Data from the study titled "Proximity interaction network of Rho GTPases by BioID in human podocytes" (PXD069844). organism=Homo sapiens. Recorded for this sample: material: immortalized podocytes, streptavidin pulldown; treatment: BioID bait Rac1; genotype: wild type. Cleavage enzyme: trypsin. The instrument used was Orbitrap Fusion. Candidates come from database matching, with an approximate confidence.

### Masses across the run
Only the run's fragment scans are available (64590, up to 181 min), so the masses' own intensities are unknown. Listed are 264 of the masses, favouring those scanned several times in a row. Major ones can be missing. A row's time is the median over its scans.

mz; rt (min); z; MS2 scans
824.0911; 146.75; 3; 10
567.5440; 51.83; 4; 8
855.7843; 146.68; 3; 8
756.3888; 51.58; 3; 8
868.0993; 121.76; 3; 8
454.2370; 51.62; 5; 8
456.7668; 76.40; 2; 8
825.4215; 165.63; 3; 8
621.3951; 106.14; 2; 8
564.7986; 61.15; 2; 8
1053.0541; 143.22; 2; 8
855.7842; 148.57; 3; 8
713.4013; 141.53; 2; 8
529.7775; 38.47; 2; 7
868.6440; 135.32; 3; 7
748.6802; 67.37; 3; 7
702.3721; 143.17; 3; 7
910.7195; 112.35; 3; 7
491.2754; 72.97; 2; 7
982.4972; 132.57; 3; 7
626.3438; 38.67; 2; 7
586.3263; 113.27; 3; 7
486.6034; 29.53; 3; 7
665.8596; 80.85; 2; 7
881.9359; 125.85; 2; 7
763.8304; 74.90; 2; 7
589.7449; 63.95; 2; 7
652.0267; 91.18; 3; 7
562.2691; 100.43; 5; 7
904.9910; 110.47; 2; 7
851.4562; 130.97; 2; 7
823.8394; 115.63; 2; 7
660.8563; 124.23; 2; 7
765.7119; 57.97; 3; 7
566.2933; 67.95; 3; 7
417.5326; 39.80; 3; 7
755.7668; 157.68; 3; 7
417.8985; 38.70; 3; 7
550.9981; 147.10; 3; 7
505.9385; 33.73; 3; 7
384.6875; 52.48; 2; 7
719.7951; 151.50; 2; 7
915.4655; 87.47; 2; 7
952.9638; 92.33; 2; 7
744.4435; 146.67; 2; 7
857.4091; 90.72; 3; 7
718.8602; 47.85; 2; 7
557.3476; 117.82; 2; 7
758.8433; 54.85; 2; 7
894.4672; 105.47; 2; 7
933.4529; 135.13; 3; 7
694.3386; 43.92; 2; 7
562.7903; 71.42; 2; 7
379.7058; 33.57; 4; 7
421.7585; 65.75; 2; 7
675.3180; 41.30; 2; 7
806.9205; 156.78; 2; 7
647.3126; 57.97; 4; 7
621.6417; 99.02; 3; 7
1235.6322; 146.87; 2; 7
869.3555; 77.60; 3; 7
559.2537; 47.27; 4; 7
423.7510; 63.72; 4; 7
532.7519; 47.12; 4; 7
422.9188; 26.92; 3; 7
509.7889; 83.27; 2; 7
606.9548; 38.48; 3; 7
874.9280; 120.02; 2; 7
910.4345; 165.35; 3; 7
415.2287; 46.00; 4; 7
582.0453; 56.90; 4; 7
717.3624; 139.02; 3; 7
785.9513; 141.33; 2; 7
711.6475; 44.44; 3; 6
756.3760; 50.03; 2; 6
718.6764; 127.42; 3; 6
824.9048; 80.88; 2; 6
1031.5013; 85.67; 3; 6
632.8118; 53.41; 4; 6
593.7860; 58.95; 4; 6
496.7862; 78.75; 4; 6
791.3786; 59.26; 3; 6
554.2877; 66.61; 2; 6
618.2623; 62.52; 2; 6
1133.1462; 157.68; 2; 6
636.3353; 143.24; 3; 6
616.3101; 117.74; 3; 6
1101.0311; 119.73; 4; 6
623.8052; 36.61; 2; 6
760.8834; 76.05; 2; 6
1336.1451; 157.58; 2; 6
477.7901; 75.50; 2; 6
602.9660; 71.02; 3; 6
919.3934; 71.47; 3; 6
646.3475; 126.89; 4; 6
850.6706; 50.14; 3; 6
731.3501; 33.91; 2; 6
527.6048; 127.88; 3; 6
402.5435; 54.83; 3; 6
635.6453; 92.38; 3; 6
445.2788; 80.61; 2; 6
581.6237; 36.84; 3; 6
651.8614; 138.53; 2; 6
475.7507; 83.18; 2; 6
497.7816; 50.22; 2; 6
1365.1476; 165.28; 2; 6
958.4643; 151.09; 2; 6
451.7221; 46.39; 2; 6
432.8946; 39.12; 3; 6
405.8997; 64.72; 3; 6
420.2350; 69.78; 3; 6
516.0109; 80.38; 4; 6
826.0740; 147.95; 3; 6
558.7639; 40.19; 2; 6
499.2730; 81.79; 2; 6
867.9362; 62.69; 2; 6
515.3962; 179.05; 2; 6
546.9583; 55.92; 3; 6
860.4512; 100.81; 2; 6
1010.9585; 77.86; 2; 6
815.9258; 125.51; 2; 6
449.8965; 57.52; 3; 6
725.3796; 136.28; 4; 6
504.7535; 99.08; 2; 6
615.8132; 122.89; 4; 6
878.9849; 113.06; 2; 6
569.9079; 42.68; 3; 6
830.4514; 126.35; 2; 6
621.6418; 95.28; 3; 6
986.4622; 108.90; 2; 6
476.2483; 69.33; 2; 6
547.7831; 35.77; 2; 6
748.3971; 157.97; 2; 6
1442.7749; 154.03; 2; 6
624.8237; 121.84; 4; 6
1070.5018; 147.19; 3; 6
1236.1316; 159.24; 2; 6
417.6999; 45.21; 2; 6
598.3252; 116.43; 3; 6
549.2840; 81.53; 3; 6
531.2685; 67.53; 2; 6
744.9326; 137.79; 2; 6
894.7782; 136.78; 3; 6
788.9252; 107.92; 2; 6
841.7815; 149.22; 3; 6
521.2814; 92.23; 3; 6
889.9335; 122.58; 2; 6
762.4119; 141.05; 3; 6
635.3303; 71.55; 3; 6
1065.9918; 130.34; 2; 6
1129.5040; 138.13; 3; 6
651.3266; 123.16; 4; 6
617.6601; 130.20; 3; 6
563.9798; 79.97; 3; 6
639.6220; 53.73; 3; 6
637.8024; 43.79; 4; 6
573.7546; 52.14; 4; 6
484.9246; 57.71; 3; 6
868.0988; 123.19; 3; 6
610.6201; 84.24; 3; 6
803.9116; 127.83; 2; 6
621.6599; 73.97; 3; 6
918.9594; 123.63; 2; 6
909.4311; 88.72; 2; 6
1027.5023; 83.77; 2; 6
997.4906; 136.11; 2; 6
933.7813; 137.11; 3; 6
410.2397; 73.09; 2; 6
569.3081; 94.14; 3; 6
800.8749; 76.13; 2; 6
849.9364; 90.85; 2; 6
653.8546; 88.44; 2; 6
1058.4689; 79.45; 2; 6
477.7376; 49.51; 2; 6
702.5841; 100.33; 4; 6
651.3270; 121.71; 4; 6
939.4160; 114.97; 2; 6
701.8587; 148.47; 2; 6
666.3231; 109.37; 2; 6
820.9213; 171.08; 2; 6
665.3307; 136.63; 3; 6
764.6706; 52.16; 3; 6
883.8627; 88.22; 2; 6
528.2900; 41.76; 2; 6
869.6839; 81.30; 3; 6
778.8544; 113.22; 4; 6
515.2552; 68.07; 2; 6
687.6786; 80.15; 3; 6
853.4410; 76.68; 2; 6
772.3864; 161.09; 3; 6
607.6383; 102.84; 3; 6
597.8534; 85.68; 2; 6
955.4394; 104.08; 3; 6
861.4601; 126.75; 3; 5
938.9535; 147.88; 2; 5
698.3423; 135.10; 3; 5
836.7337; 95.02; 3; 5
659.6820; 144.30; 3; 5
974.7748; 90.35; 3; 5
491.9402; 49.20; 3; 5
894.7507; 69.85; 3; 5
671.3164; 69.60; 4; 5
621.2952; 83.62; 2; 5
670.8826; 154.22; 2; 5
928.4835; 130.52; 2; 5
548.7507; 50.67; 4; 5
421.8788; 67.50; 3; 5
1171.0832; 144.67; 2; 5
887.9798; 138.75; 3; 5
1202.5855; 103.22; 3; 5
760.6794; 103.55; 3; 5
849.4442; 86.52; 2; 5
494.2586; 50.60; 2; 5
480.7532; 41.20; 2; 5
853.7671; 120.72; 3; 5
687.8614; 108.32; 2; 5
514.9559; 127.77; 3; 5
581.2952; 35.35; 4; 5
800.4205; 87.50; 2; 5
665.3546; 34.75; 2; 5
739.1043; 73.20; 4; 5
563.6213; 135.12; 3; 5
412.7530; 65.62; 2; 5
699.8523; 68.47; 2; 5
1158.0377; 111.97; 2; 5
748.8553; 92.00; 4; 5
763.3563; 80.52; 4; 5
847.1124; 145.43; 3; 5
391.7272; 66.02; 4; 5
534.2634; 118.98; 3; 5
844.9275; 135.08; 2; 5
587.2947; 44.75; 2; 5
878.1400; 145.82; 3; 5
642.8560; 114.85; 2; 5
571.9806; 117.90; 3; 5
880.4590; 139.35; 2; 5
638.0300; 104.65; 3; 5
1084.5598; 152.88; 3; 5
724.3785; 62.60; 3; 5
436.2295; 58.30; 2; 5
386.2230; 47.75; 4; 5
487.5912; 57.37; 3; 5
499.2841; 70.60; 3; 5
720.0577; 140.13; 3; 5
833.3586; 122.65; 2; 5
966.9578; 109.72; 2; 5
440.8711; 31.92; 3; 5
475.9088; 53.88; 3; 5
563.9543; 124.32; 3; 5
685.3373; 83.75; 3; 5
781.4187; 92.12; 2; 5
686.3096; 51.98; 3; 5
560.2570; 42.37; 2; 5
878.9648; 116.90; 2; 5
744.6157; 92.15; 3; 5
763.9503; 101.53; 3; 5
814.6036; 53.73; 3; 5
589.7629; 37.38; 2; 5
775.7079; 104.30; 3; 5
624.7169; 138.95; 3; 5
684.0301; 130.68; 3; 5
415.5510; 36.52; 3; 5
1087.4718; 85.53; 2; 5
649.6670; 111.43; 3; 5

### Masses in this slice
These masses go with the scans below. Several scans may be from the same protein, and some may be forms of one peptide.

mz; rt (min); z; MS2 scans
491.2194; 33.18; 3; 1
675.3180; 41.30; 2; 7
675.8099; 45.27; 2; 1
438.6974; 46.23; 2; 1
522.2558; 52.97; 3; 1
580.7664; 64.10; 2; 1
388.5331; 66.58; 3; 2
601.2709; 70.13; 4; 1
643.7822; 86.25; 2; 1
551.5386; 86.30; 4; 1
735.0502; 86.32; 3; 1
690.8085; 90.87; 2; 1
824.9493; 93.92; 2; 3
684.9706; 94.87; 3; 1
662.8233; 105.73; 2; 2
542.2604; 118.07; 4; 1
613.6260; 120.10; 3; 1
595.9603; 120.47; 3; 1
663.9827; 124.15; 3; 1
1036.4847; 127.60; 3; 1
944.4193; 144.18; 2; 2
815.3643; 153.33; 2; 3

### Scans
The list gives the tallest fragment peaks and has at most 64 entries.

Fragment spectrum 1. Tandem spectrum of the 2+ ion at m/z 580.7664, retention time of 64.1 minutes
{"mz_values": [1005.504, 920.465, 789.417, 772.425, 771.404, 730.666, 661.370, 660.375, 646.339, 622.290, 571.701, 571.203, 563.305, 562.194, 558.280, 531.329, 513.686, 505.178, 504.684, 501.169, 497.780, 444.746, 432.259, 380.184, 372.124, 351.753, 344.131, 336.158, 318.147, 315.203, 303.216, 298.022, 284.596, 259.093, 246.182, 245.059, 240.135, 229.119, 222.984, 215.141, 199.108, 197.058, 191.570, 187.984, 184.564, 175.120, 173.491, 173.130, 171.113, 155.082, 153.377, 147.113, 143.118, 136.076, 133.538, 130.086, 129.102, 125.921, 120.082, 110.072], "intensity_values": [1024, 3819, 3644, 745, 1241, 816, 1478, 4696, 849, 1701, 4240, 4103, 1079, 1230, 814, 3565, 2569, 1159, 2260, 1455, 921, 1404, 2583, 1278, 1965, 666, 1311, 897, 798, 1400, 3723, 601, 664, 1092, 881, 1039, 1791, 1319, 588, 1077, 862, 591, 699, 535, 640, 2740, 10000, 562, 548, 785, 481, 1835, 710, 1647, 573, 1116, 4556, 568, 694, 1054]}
Likeliest peptide: (-17.03)-QC(+58.01)VEEVEKR (high, 99%)
Source protein: Active breakpoint cluster region-related protein (ABR, Q12979)
Assigned peaks: 175.120 [y1]; 245.059 [a2]; 303.216 [y2]; 344.131 [a3]; 372.124 [b3]; 432.259 [y3]; 444.746 [y7^2+]; 501.169 [b4]; 531.329 [y4]; 660.375 [y5]; 771.404 [y6-H2O]; 789.417 [y6]

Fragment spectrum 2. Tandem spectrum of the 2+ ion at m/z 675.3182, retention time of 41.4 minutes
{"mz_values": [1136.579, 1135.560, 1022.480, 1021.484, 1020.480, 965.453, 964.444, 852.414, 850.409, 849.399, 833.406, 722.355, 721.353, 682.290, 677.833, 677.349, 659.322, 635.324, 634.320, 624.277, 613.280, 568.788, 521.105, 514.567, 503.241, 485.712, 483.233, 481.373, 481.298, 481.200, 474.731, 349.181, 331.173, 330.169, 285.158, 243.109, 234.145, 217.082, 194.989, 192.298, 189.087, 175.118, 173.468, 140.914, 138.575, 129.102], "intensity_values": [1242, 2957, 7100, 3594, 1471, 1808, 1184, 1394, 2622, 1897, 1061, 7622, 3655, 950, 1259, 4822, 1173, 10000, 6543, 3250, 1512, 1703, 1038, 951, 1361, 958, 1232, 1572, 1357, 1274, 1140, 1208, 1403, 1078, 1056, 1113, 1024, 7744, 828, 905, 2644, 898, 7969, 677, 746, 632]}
Likeliest peptide: SELGNQSPSTSSR (high, 99%)
Source protein: Torsin-1A-interacting protein 1 (TOR1AIP1, Q5JTV8)
Assigned peaks: 175.118 [y1]; 189.087 [a2]; 217.082 [b2]; 285.158 [int(LGN)]; 330.169 [b3]; 331.173 [y3-H2O]; 349.181 [y3]; 634.320 [y6]; 721.353 [y7]; 849.399 [y8]; 1020.480 [y10]

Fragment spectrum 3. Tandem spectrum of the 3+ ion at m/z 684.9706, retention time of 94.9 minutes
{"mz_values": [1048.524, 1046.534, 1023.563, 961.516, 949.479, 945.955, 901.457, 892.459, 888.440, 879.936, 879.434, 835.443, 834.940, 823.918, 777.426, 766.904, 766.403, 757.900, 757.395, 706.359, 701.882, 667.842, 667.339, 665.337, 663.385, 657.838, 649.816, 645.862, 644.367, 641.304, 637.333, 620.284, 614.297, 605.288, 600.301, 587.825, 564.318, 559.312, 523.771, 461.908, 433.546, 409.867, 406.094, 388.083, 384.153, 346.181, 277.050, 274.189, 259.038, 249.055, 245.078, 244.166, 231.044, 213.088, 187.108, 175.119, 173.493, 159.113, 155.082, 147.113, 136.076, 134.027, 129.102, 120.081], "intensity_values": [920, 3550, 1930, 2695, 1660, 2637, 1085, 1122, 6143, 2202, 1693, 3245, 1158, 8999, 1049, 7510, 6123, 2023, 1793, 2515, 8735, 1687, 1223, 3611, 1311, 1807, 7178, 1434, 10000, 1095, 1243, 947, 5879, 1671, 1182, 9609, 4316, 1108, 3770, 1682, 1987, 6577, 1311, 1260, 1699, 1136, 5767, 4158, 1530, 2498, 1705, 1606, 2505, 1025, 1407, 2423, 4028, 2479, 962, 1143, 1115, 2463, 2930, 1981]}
Likeliest peptide: C(+58.01)DEDEDIGRPQVFSEVR selected as M+1 (high, 99%)
Source protein: Cation-independent mannose-6-phosphate receptor (IGF2R, P11717)
Assigned peaks: 120.081 [imm. F]; 134.027 [a1]; 175.119 [y1]; 245.078 [int(DE)]; 249.055 [a2]; 259.038 [b2-H2O]; 274.189 [y2]; 277.050 [b2]; 388.083 [b3-H2O]; 406.094 [b3]; 559.312 [y9^2+]; 587.825 [y10^2+]; 637.333 [y5]; 644.367 [y11^2+]; 701.882 [y12^2+]; 757.395 [y13-H2O^2+]; 757.900 [y13-H2O^2+ isotope]; 766.403 [y13^2+]; 766.904 [y13^2+ isotope]; 823.918 [y14^2+]; 879.434 [y15-H2O^2+]; 879.936 [y15-NH3^2+]; 888.440 [y15^2+]; 945.955 [y16^2+]; 961.516 [y8]

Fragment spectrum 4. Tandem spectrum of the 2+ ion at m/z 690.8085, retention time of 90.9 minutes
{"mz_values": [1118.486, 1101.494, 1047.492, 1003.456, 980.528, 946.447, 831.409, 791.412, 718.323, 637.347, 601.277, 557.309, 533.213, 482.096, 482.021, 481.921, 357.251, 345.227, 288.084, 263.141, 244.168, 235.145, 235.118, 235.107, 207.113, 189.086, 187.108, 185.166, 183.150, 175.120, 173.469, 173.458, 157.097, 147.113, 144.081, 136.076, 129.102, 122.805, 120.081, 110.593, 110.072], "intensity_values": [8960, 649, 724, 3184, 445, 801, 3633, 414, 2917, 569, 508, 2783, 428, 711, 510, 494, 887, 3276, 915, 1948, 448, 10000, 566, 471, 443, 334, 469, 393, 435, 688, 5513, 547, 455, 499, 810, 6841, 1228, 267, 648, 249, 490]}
Likeliest peptide: YVDGDLC(+58.01)PDGIR (high, 99%)
Source protein: Cation-independent mannose-6-phosphate receptor (IGF2R, P11717)
Assigned peaks: 136.076 [imm. Y]; 175.120 [y1]; 235.145 [a2]; 263.141 [b2]; 288.084 [int(DGD)]; 345.227 [y3]; 557.309 [y5]; 718.323 [y6]; 831.409 [y7]; 1003.456 [y9]; 1118.486 [y10]

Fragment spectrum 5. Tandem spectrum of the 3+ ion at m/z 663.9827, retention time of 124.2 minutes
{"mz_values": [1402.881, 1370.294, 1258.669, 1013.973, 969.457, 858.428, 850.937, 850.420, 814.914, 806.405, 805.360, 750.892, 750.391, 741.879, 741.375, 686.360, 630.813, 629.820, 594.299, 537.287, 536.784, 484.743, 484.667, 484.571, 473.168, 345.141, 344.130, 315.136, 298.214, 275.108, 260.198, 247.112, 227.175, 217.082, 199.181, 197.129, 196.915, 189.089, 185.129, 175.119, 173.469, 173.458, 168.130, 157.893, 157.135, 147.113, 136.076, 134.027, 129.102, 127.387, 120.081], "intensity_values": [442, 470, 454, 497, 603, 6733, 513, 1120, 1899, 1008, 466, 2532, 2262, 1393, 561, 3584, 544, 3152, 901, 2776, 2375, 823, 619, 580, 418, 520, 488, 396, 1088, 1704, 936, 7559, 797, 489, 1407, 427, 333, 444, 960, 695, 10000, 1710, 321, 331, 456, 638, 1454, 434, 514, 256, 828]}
Likeliest peptide: C(+58.01)LSEQIADAYSSFRSVR (high, 99%)
Source protein: Torsin-1A-interacting protein 1 (TOR1AIP1, Q5JTV8)
Assigned peaks: 120.081 [imm. F]; 134.027 [a1]; 136.076 [imm. Y]; 157.135 [int(IA-CO)]; 175.119 [y1]; 185.129 [int(IA)]; 189.089 [int(SE-CO)]; 217.082 [int(SE)]; 247.112 [a2]; 275.108 [b2]; 344.130 [b3-H2O]; 345.141 [int(SEQ)]; 536.784 [y9^2+]; 537.287 [y9^2+ isotope]; 594.299 [y10^2+]; 629.820 [y11^2+]; 686.360 [y12^2+]; 741.879 [y13-NH3^2+]; 750.391 [y13^2+]; 750.892 [y13^2+ isotope]; 806.405 [y14-NH3^2+]; 814.914 [y14^2+]; 858.428 [y15^2+]

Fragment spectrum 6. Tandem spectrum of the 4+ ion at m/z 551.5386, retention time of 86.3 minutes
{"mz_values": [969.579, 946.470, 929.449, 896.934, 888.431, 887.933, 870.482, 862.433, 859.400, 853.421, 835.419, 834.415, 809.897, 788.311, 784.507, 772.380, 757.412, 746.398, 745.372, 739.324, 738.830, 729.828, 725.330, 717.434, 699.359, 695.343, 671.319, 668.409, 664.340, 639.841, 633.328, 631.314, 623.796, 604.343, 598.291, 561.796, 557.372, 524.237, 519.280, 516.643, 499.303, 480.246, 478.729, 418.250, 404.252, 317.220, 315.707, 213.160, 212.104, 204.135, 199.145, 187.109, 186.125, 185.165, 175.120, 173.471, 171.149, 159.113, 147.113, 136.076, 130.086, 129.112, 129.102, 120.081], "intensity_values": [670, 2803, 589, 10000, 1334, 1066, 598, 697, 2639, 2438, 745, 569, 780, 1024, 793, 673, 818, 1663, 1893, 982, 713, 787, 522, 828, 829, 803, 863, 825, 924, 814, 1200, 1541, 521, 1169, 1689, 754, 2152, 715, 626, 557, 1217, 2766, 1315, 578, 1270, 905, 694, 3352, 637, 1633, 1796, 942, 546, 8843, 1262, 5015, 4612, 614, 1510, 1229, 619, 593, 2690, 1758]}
Likeliest peptide: VIVVSSESHRFTDINDSLGK (high, 99%)
Source protein: WW domain-containing oxidoreductase (WWOX, Q9NZC7)
Assigned peaks: 120.081 [imm. F]; 129.102 [y1-H2O]; 130.086 [y1-NH3]; 147.113 [y1]; 159.113 [y3^2+]; 171.149 [int(VV-CO)]; 185.165 [a2]; 186.125 [y2-H2O]; 187.109 [y2-NH3]; 199.145 [int(VV)]; 204.135 [y2]; 213.160 [b2]; 317.220 [y3]; 404.252 [y4]; 519.280 [y5]; 598.291 [y16^3+]; 631.314 [y17^3+]; 633.328 [y6]; 664.340 [y18^3+]; 745.372 [y13^2+]; 746.398 [y7]; 809.897 [y14^2+]; 834.415 [b15-NH3^2+]; 853.421 [y15^2+]; 887.933 [y16-H2O^2+]; 888.431 [y16-NH3^2+]; 896.934 [y16^2+]; 946.470 [y17^2+]

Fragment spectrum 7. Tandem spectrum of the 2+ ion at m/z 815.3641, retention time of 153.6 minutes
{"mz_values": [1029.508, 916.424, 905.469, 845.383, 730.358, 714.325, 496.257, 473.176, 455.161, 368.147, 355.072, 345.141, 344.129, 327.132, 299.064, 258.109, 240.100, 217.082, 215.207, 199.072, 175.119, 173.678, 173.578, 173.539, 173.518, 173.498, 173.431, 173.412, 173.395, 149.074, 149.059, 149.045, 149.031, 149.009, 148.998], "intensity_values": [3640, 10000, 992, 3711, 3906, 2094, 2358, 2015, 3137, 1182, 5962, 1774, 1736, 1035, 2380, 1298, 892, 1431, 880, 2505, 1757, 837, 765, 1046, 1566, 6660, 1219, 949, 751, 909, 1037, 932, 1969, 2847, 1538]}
Likeliest peptide: C(+58.01)LS(-18.01)EQIADAYSSFR (medium, 65%); alternatively C(+58.01)LSE(-18.01)QIADAYSSFR (very low, 25%)
Source protein: Torsin-1A-interacting protein 1 (TOR1AIP1, Q5JTV8)
Assigned peaks for the leading candidate: 175.119 [y1]; 199.072 [int(S(-18.01)E)]; 240.100 [int(EQ-H2O)]; 258.109 [int(EQ)]; 327.132 [int(S(-18.01)EQ)]; 344.129 [b3]; 455.161 [b4-H2O]; 473.176 [b4]; 496.257 [y4]; 714.325 [b6]; 730.358 [y6]; 845.383 [y7]; 916.424 [y8]; 1029.508 [y9]

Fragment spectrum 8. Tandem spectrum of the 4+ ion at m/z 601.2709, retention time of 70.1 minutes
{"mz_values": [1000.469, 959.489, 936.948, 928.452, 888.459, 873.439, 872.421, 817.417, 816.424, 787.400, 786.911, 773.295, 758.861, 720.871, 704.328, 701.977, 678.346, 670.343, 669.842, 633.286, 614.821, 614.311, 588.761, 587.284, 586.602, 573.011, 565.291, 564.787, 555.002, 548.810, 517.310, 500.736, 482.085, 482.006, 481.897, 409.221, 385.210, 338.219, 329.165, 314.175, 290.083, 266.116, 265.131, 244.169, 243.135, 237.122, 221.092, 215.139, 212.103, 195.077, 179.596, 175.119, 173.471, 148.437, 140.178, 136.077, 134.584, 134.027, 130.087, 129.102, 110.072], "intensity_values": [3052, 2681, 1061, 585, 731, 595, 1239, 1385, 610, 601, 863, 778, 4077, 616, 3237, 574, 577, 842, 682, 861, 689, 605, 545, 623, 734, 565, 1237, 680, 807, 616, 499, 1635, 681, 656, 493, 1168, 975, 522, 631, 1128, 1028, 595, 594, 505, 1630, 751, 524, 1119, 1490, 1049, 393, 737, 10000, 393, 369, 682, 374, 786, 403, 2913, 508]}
Likeliest peptide: NPAC(+58.01)SGANIC(+58.01)QVKPNDQHFSR (high, 99%)
Source protein: Cation-independent mannose-6-phosphate receptor (IGF2R, P11717)
Assigned peaks: 110.072 [imm. H]; 175.119 [y1]; 195.077 [b2-NH3]; 212.103 [b2]; 265.131 [b3-H2O]; 266.116 [b3-NH3]; 329.165 [y5-NH3^2+]; 409.221 [y3]; 500.736 [y8^2+]; 564.787 [y9^2+]; 614.311 [y10^2+]; 669.842 [y11-NH3^2+]; 670.343 [y11-NH3^2+ isotope]; 678.346 [y11^2+]; 758.861 [y12^2+]; 773.295 [b8]; 872.421 [y14^2+]; 1000.469 [y8]

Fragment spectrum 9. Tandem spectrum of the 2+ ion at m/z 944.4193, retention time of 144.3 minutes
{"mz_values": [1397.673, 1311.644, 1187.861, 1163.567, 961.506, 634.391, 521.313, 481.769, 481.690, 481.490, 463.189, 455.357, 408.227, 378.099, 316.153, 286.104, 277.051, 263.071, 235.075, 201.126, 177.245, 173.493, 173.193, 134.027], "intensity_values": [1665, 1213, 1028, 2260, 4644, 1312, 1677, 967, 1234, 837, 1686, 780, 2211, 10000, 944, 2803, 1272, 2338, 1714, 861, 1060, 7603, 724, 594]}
Likeliest peptide: TC(+58.01)DISFSDPDDLLNFK (high, 99%)
Source protein: NEDD8-conjugating enzyme Ubc12 (UBE2M, P61081)
Assigned peaks: 201.126 [int(IS)]; 235.075 [a2]; 263.071 [b2]; 277.051 [int(C(+58.01)D)]; 316.153 [int(DIS)]; 378.099 [b3]; 408.227 [y3]; 521.313 [y4]; 634.391 [y5]; 961.506 [y8]; 1163.567 [y10]; 1397.673 [y12]

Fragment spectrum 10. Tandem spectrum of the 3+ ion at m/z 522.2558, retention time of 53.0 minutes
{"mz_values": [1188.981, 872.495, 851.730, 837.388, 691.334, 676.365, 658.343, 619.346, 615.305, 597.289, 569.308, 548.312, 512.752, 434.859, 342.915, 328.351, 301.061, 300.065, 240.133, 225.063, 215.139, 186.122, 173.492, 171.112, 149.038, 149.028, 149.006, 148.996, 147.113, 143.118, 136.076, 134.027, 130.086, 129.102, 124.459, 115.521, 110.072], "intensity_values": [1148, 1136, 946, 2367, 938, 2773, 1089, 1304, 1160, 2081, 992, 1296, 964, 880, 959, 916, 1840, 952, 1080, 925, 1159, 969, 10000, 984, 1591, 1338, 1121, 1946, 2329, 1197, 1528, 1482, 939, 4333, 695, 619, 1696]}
Likeliest peptide: EKEDLLC(+58.01)GATDGKK (fairly high, 90%)
Source protein: Cation-independent mannose-6-phosphate receptor (IGF2R, P11717)
Assigned peaks: 129.102 [y1-H2O]; 130.086 [y1-NH3]; 147.113 [y1]; 240.133 [b2-H2O]; 548.312 [y5]; 597.289 [b5-H2O]; 615.305 [b5]; 619.346 [y6]; 658.343 [y7-H2O]; 676.365 [y7]; 837.388 [y8]

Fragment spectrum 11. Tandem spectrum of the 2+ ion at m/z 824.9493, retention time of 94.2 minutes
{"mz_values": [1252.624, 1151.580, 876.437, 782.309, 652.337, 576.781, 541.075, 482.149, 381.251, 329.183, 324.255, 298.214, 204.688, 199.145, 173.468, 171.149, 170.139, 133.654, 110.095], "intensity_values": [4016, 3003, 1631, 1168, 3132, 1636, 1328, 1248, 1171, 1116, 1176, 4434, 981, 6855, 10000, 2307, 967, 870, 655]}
Likeliest peptide: VVVVTGANSGIGFETAK (fairly high, 90%)
Source protein: WW domain-containing oxidoreductase (WWOX, Q9NZC7)
Assigned peaks: 171.149 [a2]; 199.145 [b2]; 298.214 [b3]; 329.183 [int(VTGA)]; 652.337 [y6]; 1151.580 [y12]; 1252.624 [y13]

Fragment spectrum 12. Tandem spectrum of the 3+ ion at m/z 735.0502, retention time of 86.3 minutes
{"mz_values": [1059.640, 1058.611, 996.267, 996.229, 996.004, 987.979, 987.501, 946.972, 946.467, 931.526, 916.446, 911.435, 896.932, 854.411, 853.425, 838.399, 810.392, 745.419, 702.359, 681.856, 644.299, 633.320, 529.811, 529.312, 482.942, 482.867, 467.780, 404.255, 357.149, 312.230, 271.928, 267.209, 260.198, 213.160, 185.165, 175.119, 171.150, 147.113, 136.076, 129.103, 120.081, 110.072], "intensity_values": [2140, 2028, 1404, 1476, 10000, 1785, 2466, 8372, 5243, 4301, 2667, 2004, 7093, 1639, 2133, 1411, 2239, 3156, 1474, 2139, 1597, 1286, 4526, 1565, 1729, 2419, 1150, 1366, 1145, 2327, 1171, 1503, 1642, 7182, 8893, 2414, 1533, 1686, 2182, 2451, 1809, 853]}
The same neutral mass as scan 6, in a different charge state and at about the same time. The peaks in common include that scan's b2, y1, y4, y6, y15^2+, y16^2+ and y17^2+.
Likeliest peptide: VIVVSSESHRFTDINDSLGK (fairly high, 90%)
Source protein: WW domain-containing oxidoreductase (WWOX, Q9NZC7)
Assigned peaks: 110.072 [imm. H]; 120.081 [imm. F]; 129.103 [y1-H2O]; 147.113 [y1]; 185.165 [a2]; 213.160 [b2]; 312.230 [b3]; 404.255 [y4]; 633.320 [y6]; 853.425 [y15^2+]; 896.932 [y16^2+]; 946.467 [y17^2+]; 946.972 [y17^2+ isotope]; 987.501 [y18-NH3^2+]; 996.004 [y18^2+]

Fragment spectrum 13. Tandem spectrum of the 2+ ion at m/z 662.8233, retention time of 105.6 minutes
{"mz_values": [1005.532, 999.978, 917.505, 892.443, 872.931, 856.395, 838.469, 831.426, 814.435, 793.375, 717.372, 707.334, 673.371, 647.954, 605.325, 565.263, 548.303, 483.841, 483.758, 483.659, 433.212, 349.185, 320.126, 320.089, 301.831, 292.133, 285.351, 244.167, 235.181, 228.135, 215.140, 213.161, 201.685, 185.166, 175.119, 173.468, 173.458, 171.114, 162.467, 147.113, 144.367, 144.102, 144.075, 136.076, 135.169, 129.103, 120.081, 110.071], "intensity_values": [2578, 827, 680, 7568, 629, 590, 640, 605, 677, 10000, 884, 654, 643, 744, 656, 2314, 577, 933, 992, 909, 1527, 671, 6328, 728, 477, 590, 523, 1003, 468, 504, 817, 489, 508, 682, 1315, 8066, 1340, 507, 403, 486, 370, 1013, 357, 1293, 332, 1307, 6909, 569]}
Likeliest peptide: DGFLVEVSESSR (high, 99%)
Source protein: Active breakpoint cluster region-related protein (ABR, Q12979)
Assigned peaks: 120.081 [imm. F]; 175.119 [y1]; 185.166 [int(LV-CO)]; 213.161 [int(LV)]; 292.133 [a3]; 320.126 [b3]; 349.185 [y3]; 433.212 [b4]; 565.263 [y5]; 793.375 [y7]; 892.443 [y8]; 1005.532 [y9]

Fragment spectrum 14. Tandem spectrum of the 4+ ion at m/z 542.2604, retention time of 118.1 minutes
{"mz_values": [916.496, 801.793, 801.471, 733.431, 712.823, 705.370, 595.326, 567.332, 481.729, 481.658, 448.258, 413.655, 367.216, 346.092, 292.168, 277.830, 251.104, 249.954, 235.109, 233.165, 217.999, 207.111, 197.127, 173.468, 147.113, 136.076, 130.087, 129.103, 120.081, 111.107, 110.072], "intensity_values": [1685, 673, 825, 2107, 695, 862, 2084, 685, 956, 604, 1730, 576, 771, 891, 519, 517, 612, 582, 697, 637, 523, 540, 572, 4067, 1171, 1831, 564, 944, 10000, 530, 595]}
Likeliest peptide: KYGVFFDDDYDYLQHLK (fairly high, 90%)
Source protein: Protein LTV1 homolog (LTV1, Q96GA3)
Assigned peaks: 110.072 [imm. H]; 120.081 [imm. F]; 129.103 [y1-H2O]; 130.087 [y1-NH3]; 136.076 [imm. Y]; 147.113 [y1]; 292.168 [b2]; 346.092 [int(DDD)]; 448.258 [b4]; 567.332 [a5]; 595.326 [b5]; 712.823 [y11^2+]; 801.471 [y6]; 916.496 [y7]

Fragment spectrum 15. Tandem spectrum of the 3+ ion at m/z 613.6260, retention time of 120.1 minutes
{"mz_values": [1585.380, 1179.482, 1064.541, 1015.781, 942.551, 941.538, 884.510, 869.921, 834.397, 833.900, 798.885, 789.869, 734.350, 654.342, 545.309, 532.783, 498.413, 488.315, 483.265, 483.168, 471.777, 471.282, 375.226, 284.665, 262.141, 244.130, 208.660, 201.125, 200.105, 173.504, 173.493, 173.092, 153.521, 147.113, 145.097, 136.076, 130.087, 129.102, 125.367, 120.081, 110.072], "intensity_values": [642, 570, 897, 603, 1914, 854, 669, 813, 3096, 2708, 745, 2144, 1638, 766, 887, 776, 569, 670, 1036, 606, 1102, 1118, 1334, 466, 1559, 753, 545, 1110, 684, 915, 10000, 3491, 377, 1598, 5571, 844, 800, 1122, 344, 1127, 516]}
Likeliest peptide: TAAQC(+58.01)LEHYEFLLDK (high, 99%)
Source protein: Cell division cycle 5-like protein (CDC5L, Q99459)
Assigned peaks: 110.072 [imm. H]; 120.081 [imm. F]; 129.102 [y1-H2O]; 130.087 [y1-NH3]; 136.076 [imm. Y]; 145.097 [a2]; 147.113 [y1]; 173.092 [b2]; 200.105 [int(AQ)]; 244.130 [b3]; 262.141 [y2]; 375.226 [y3]; 471.282 [y4-NH3]; 488.315 [y4]; 532.783 [y8^2+]; 734.350 [y11^2+]; 789.869 [y12-NH3^2+]; 833.900 [y13^2+]; 834.397 [y13^2+ isotope]; 1064.541 [y8]

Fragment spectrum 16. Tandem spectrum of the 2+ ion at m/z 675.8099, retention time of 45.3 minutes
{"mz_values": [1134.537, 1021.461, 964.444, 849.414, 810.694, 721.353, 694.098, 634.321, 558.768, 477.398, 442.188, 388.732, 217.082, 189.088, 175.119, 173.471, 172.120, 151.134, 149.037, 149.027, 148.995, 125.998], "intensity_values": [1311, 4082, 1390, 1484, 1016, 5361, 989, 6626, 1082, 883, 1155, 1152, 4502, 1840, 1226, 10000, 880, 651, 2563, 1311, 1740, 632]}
Against scan 2, the neutral mass is about 0.98 Da heavier. Recurring here: that scan's b2, y1, y6, y7 and y8. Shifted by that mass: scan 2's y10 to 1021.461.
Likeliest peptide: SELGN(+0.98)QSPSTSSR (high, 99%)
Source protein: Torsin-1A-interacting protein 1 (TOR1AIP1, Q5JTV8)
Assigned peaks: 175.119 [y1]; 189.088 [a2]; 217.082 [b2]; 558.768 [y11-H2O^2+]; 634.321 [y6]; 721.353 [y7]; 849.414 [y8]; 964.444 [y9]; 1021.461 [y10]; 1134.537 [y11]

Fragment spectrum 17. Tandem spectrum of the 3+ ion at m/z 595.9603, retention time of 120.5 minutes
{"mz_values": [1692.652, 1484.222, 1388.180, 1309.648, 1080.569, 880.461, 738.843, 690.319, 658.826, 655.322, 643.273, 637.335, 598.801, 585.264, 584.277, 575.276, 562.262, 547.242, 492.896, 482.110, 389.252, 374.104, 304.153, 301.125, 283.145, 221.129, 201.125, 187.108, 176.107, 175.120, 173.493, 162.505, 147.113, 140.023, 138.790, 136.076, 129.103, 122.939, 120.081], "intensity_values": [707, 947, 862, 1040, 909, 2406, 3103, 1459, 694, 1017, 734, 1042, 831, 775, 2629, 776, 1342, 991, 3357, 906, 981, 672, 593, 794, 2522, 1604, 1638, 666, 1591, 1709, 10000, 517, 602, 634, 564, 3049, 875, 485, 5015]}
Likeliest peptide: FTDINDSLGK(+58.01)LDFSR (low, 40%)
Source protein: WW domain-containing oxidoreductase (WWOX, Q9NZC7), if the peptide is right
Assigned peaks: 120.081 [imm. F]; 175.120 [y1]; 221.129 [a2]; 575.276 [b10^2+]; 637.335 [y5]; 655.322 [y11^2+]; 880.461 [y7]; 1080.569 [y9]; 1309.648 [y11]

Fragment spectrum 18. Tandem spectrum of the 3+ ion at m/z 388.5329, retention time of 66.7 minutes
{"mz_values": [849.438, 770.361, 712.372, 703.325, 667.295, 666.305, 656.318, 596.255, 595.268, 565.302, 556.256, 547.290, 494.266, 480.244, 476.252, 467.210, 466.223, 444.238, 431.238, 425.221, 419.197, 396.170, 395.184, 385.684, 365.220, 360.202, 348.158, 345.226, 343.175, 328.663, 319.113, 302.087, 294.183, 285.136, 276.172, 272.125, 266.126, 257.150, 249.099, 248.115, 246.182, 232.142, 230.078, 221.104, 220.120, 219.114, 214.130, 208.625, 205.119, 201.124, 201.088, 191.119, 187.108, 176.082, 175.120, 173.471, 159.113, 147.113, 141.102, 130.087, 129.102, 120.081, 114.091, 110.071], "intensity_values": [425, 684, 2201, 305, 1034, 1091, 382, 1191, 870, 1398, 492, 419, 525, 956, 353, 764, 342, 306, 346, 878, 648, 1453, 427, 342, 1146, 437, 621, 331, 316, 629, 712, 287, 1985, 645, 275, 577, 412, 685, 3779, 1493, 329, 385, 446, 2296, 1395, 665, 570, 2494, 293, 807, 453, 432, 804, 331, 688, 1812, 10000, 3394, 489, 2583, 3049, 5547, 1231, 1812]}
Likeliest peptide: SVQHFAEAFK (high, 99%)
Source protein: WW domain-containing oxidoreductase (WWOX, Q9NZC7)
Assigned peaks: 110.071 [imm. H]; 120.081 [imm. F]; 129.102 [y1-H2O]; 130.087 [y1-NH3]; 147.113 [y1]; 159.113 [a2]; 187.108 [b2]; 191.119 [int(FA-CO)]; 201.088 [int(AE)]; 219.114 [int(FA)]; 266.126 [int(QH)]; 272.125 [int(AEA)]; 276.172 [y2-H2O]; 285.136 [int(HF)]; 294.183 [y2]; 348.158 [int(FAE)]; 365.220 [y3]; 419.197 [int(FAEA)]; 425.221 [y7^2+]; 476.252 [y4-H2O]; 480.244 [y8-H2O^2+]; 494.266 [y4]; 547.290 [y5-H2O]; 565.302 [y5]; 712.372 [y6]; 849.438 [y7]

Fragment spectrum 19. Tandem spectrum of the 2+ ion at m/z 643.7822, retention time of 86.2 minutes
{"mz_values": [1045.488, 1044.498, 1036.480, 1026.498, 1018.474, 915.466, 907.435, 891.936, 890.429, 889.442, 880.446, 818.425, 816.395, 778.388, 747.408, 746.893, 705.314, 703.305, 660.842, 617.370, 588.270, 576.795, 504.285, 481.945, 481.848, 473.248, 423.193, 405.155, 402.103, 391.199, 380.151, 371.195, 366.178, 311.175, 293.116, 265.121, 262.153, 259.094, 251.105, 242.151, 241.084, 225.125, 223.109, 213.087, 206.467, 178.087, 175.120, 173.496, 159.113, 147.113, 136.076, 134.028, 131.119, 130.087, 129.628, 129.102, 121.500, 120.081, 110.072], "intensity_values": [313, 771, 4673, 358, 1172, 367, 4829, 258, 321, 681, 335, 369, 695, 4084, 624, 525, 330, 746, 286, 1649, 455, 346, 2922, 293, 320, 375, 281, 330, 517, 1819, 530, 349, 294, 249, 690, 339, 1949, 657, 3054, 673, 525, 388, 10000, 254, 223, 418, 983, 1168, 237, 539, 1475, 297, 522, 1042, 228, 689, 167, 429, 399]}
Likeliest peptide: SYEEC(+58.01)IIESR (high, 99%)
Source protein: Cation-independent mannose-6-phosphate receptor (IGF2R, P11717)
Assigned peaks: 136.076 [imm. Y]; 175.120 [y1]; 223.109 [a2]; 241.084 [int(EE-H2O)]; 251.105 [b2]; 259.094 [int(EE)]; 262.153 [y2]; 265.121 [int(YE-CO)]; 293.116 [int(YE)]; 380.151 [b3]; 391.199 [y3]; 504.285 [y4]; 617.370 [y5]; 778.388 [y6]; 907.435 [y7]; 1018.474 [y8-H2O]; 1036.480 [y8]

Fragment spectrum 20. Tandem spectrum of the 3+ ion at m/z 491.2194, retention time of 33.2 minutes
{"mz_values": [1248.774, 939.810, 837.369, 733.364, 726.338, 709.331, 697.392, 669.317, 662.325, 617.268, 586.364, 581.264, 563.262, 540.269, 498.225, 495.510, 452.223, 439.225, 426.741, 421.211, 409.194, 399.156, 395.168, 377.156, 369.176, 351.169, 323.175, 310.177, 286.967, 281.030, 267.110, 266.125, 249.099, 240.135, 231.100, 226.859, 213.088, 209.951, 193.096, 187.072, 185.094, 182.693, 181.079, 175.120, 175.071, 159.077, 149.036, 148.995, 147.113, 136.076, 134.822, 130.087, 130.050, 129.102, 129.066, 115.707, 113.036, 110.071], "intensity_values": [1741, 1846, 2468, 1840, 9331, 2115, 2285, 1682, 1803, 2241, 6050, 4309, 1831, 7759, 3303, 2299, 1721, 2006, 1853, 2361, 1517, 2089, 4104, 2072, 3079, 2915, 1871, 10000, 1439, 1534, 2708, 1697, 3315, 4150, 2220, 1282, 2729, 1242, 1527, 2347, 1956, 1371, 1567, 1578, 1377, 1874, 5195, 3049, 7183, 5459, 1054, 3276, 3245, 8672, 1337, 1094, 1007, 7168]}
Likeliest peptide: EKEETEGETEYK (high, 99%)
Source protein: Corepressor interacting with RBPJ 1 (CIR1, Q86X95)
Assigned peaks: 129.102 [y1-H2O]; 130.087 [y1-NH3]; 136.076 [imm. Y]; 147.113 [y1]; 185.094 [b3-H2O^2+]; 240.135 [b2-H2O]; 310.177 [y2]; 369.176 [b3-H2O]; 421.211 [y3-H2O]; 439.225 [y3]; 498.225 [b4-H2O]; 540.269 [y4]; 617.268 [b5]; 669.317 [y5]; 726.338 [y6]; 837.369 [y7-H2O]

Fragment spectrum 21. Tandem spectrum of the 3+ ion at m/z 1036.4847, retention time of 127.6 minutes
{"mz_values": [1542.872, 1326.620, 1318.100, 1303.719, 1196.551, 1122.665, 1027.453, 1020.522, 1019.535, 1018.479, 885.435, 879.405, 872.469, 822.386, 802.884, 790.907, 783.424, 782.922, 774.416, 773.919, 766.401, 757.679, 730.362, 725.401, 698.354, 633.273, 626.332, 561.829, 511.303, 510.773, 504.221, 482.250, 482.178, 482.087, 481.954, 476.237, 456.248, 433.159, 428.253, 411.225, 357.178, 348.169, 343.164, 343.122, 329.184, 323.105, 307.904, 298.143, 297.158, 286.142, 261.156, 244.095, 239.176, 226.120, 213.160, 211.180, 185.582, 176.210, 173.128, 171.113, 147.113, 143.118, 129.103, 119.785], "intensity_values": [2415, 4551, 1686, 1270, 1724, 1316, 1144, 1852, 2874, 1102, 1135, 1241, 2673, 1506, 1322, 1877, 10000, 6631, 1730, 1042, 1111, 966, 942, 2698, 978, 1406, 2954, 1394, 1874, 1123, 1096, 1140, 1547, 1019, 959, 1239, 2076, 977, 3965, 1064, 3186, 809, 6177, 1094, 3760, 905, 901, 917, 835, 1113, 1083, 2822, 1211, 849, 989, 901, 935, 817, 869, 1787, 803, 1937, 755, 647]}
Likeliest peptide: VAGDLPYGWEQETDENGQVFFVDHINK (fairly high, 90%)
Source protein: WW domain-containing oxidoreductase (WWOX, Q9NZC7)
Assigned peaks: 129.103 [y1-H2O]; 143.118 [a2]; 147.113 [y1]; 171.113 [b2]; 244.095 [int(AGD)]; 261.156 [y2]; 286.142 [int(GDL)]; 343.164 [b4]; 357.178 [int(AGDL)]; 428.253 [a5]; 456.248 [b5]; 511.303 [y4]; 626.332 [y5]; 633.273 [int(PYGWE)]; 698.354 [b7-H2O]; 725.401 [y6]; 822.386 [y14-H2O^2+]; 872.469 [y7]; 1019.535 [y8]; 1196.551 [y20^2+]; 1318.100 [y22-NH3^2+]; 1326.620 [y22^2+]

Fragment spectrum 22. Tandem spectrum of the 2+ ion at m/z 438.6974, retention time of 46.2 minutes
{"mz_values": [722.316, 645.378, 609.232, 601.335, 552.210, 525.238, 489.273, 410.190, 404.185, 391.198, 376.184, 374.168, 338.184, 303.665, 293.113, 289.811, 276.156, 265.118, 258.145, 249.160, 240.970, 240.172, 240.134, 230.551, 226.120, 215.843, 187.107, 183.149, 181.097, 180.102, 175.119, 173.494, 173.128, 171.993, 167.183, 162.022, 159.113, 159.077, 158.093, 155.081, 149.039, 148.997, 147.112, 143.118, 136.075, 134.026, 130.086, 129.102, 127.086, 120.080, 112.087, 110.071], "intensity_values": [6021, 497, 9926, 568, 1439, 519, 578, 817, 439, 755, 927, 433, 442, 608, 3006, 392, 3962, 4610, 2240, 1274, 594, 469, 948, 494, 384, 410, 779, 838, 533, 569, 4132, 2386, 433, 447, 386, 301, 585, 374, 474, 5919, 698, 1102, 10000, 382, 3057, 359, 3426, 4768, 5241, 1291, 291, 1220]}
Likeliest peptide: GPLGC(+58.01)SER (high, 99%)
Source protein: Cation-independent mannose-6-phosphate receptor (IGF2R, P11717)
Assigned peaks: 112.087 [imm. R-NH3]; 127.086 [a2]; 155.081 [b2]; 158.093 [y1-NH3]; 175.119 [y1]; 240.172 [a3]; 374.168 [y3-NH3]; 391.198 [y3]; 410.190 [y7^2+]; 552.210 [y4]; 609.232 [y5]; 722.316 [y6]

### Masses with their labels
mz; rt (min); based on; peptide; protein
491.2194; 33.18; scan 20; EKEETEGETEYK; CIR1
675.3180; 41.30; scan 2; SELGNQSPSTSSR; TOR1AIP1
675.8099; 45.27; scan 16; SELGN(+0.98)QSPSTSSR; TOR1AIP1
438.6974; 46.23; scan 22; GPLGC(+58.01)SER; IGF2R
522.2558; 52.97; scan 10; EKEDLLC(+58.01)GATDGKK; IGF2R
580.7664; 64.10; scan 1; (-17.03)-QC(+58.01)VEEVEKR; ABR
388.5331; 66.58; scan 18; SVQHFAEAFK; WWOX
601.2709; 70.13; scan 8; NPAC(+58.01)SGANIC(+58.01)QVKPNDQHFSR; IGF2R
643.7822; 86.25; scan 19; SYEEC(+58.01)IIESR; IGF2R
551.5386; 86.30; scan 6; VIVVSSESHRFTDINDSLGK; WWOX
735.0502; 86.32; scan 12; VIVVSSESHRFTDINDSLGK; WWOX
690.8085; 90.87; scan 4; YVDGDLC(+58.01)PDGIR; IGF2R
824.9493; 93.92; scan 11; VVVVTGANSGIGFETAK; WWOX
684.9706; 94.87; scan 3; C(+58.01)DEDEDIGRPQVFSEVR selected as M+1; IGF2R
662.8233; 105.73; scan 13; DGFLVEVSESSR; ABR
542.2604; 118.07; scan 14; KYGVFFDDDYDYLQHLK; LTV1
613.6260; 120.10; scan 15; TAAQC(+58.01)LEHYEFLLDK; CDC5L
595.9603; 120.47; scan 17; FTDINDSLGK(+58.01)LDFSR (only a guess); WWOX, if the peptide is right
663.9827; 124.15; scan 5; C(+58.01)LSEQIADAYSSFRSVR; TOR1AIP1
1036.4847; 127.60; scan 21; VAGDLPYGWEQETDENGQVFFVDHINK; WWOX
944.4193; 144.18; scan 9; TC(+58.01)DISFSDPDDLLNFK; UBE2M
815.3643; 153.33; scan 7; C(+58.01)LS(-18.01)EQIADAYSSFR (site uncertain); TOR1AIP1

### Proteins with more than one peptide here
- Scans 1 and 13: 2 peptides of Active breakpoint cluster region-related protein (ABR, Q12979). These scans cover residues 305-316 and 666-674 of its 859 residues.
- Scans 2, 5, 7 and 16: 3 peptides of Torsin-1A-interacting protein 1 (TOR1AIP1, Q5JTV8). These scans cover residues 309-321 and 424-440 of its 583 residues.
- Scans 3, 4, 8, 10, 19 and 22: 6 peptides of Cation-independent mannose-6-phosphate receptor (IGF2R, P11717). These scans cover residues 469-482, 1455-1466, 1913-1922, 1957-1973, 2035-2042 and 2185-2205 of its 2491 residues.
- Scans 6, 11, 12, 18 and 21: 4 peptides of WW domain-containing oxidoreductase (WWOX, Q9NZC7). These scans cover residues 55-81, 126-142, 189-198 and 255-274 of its 414 residues. Scan 17 may belong here too.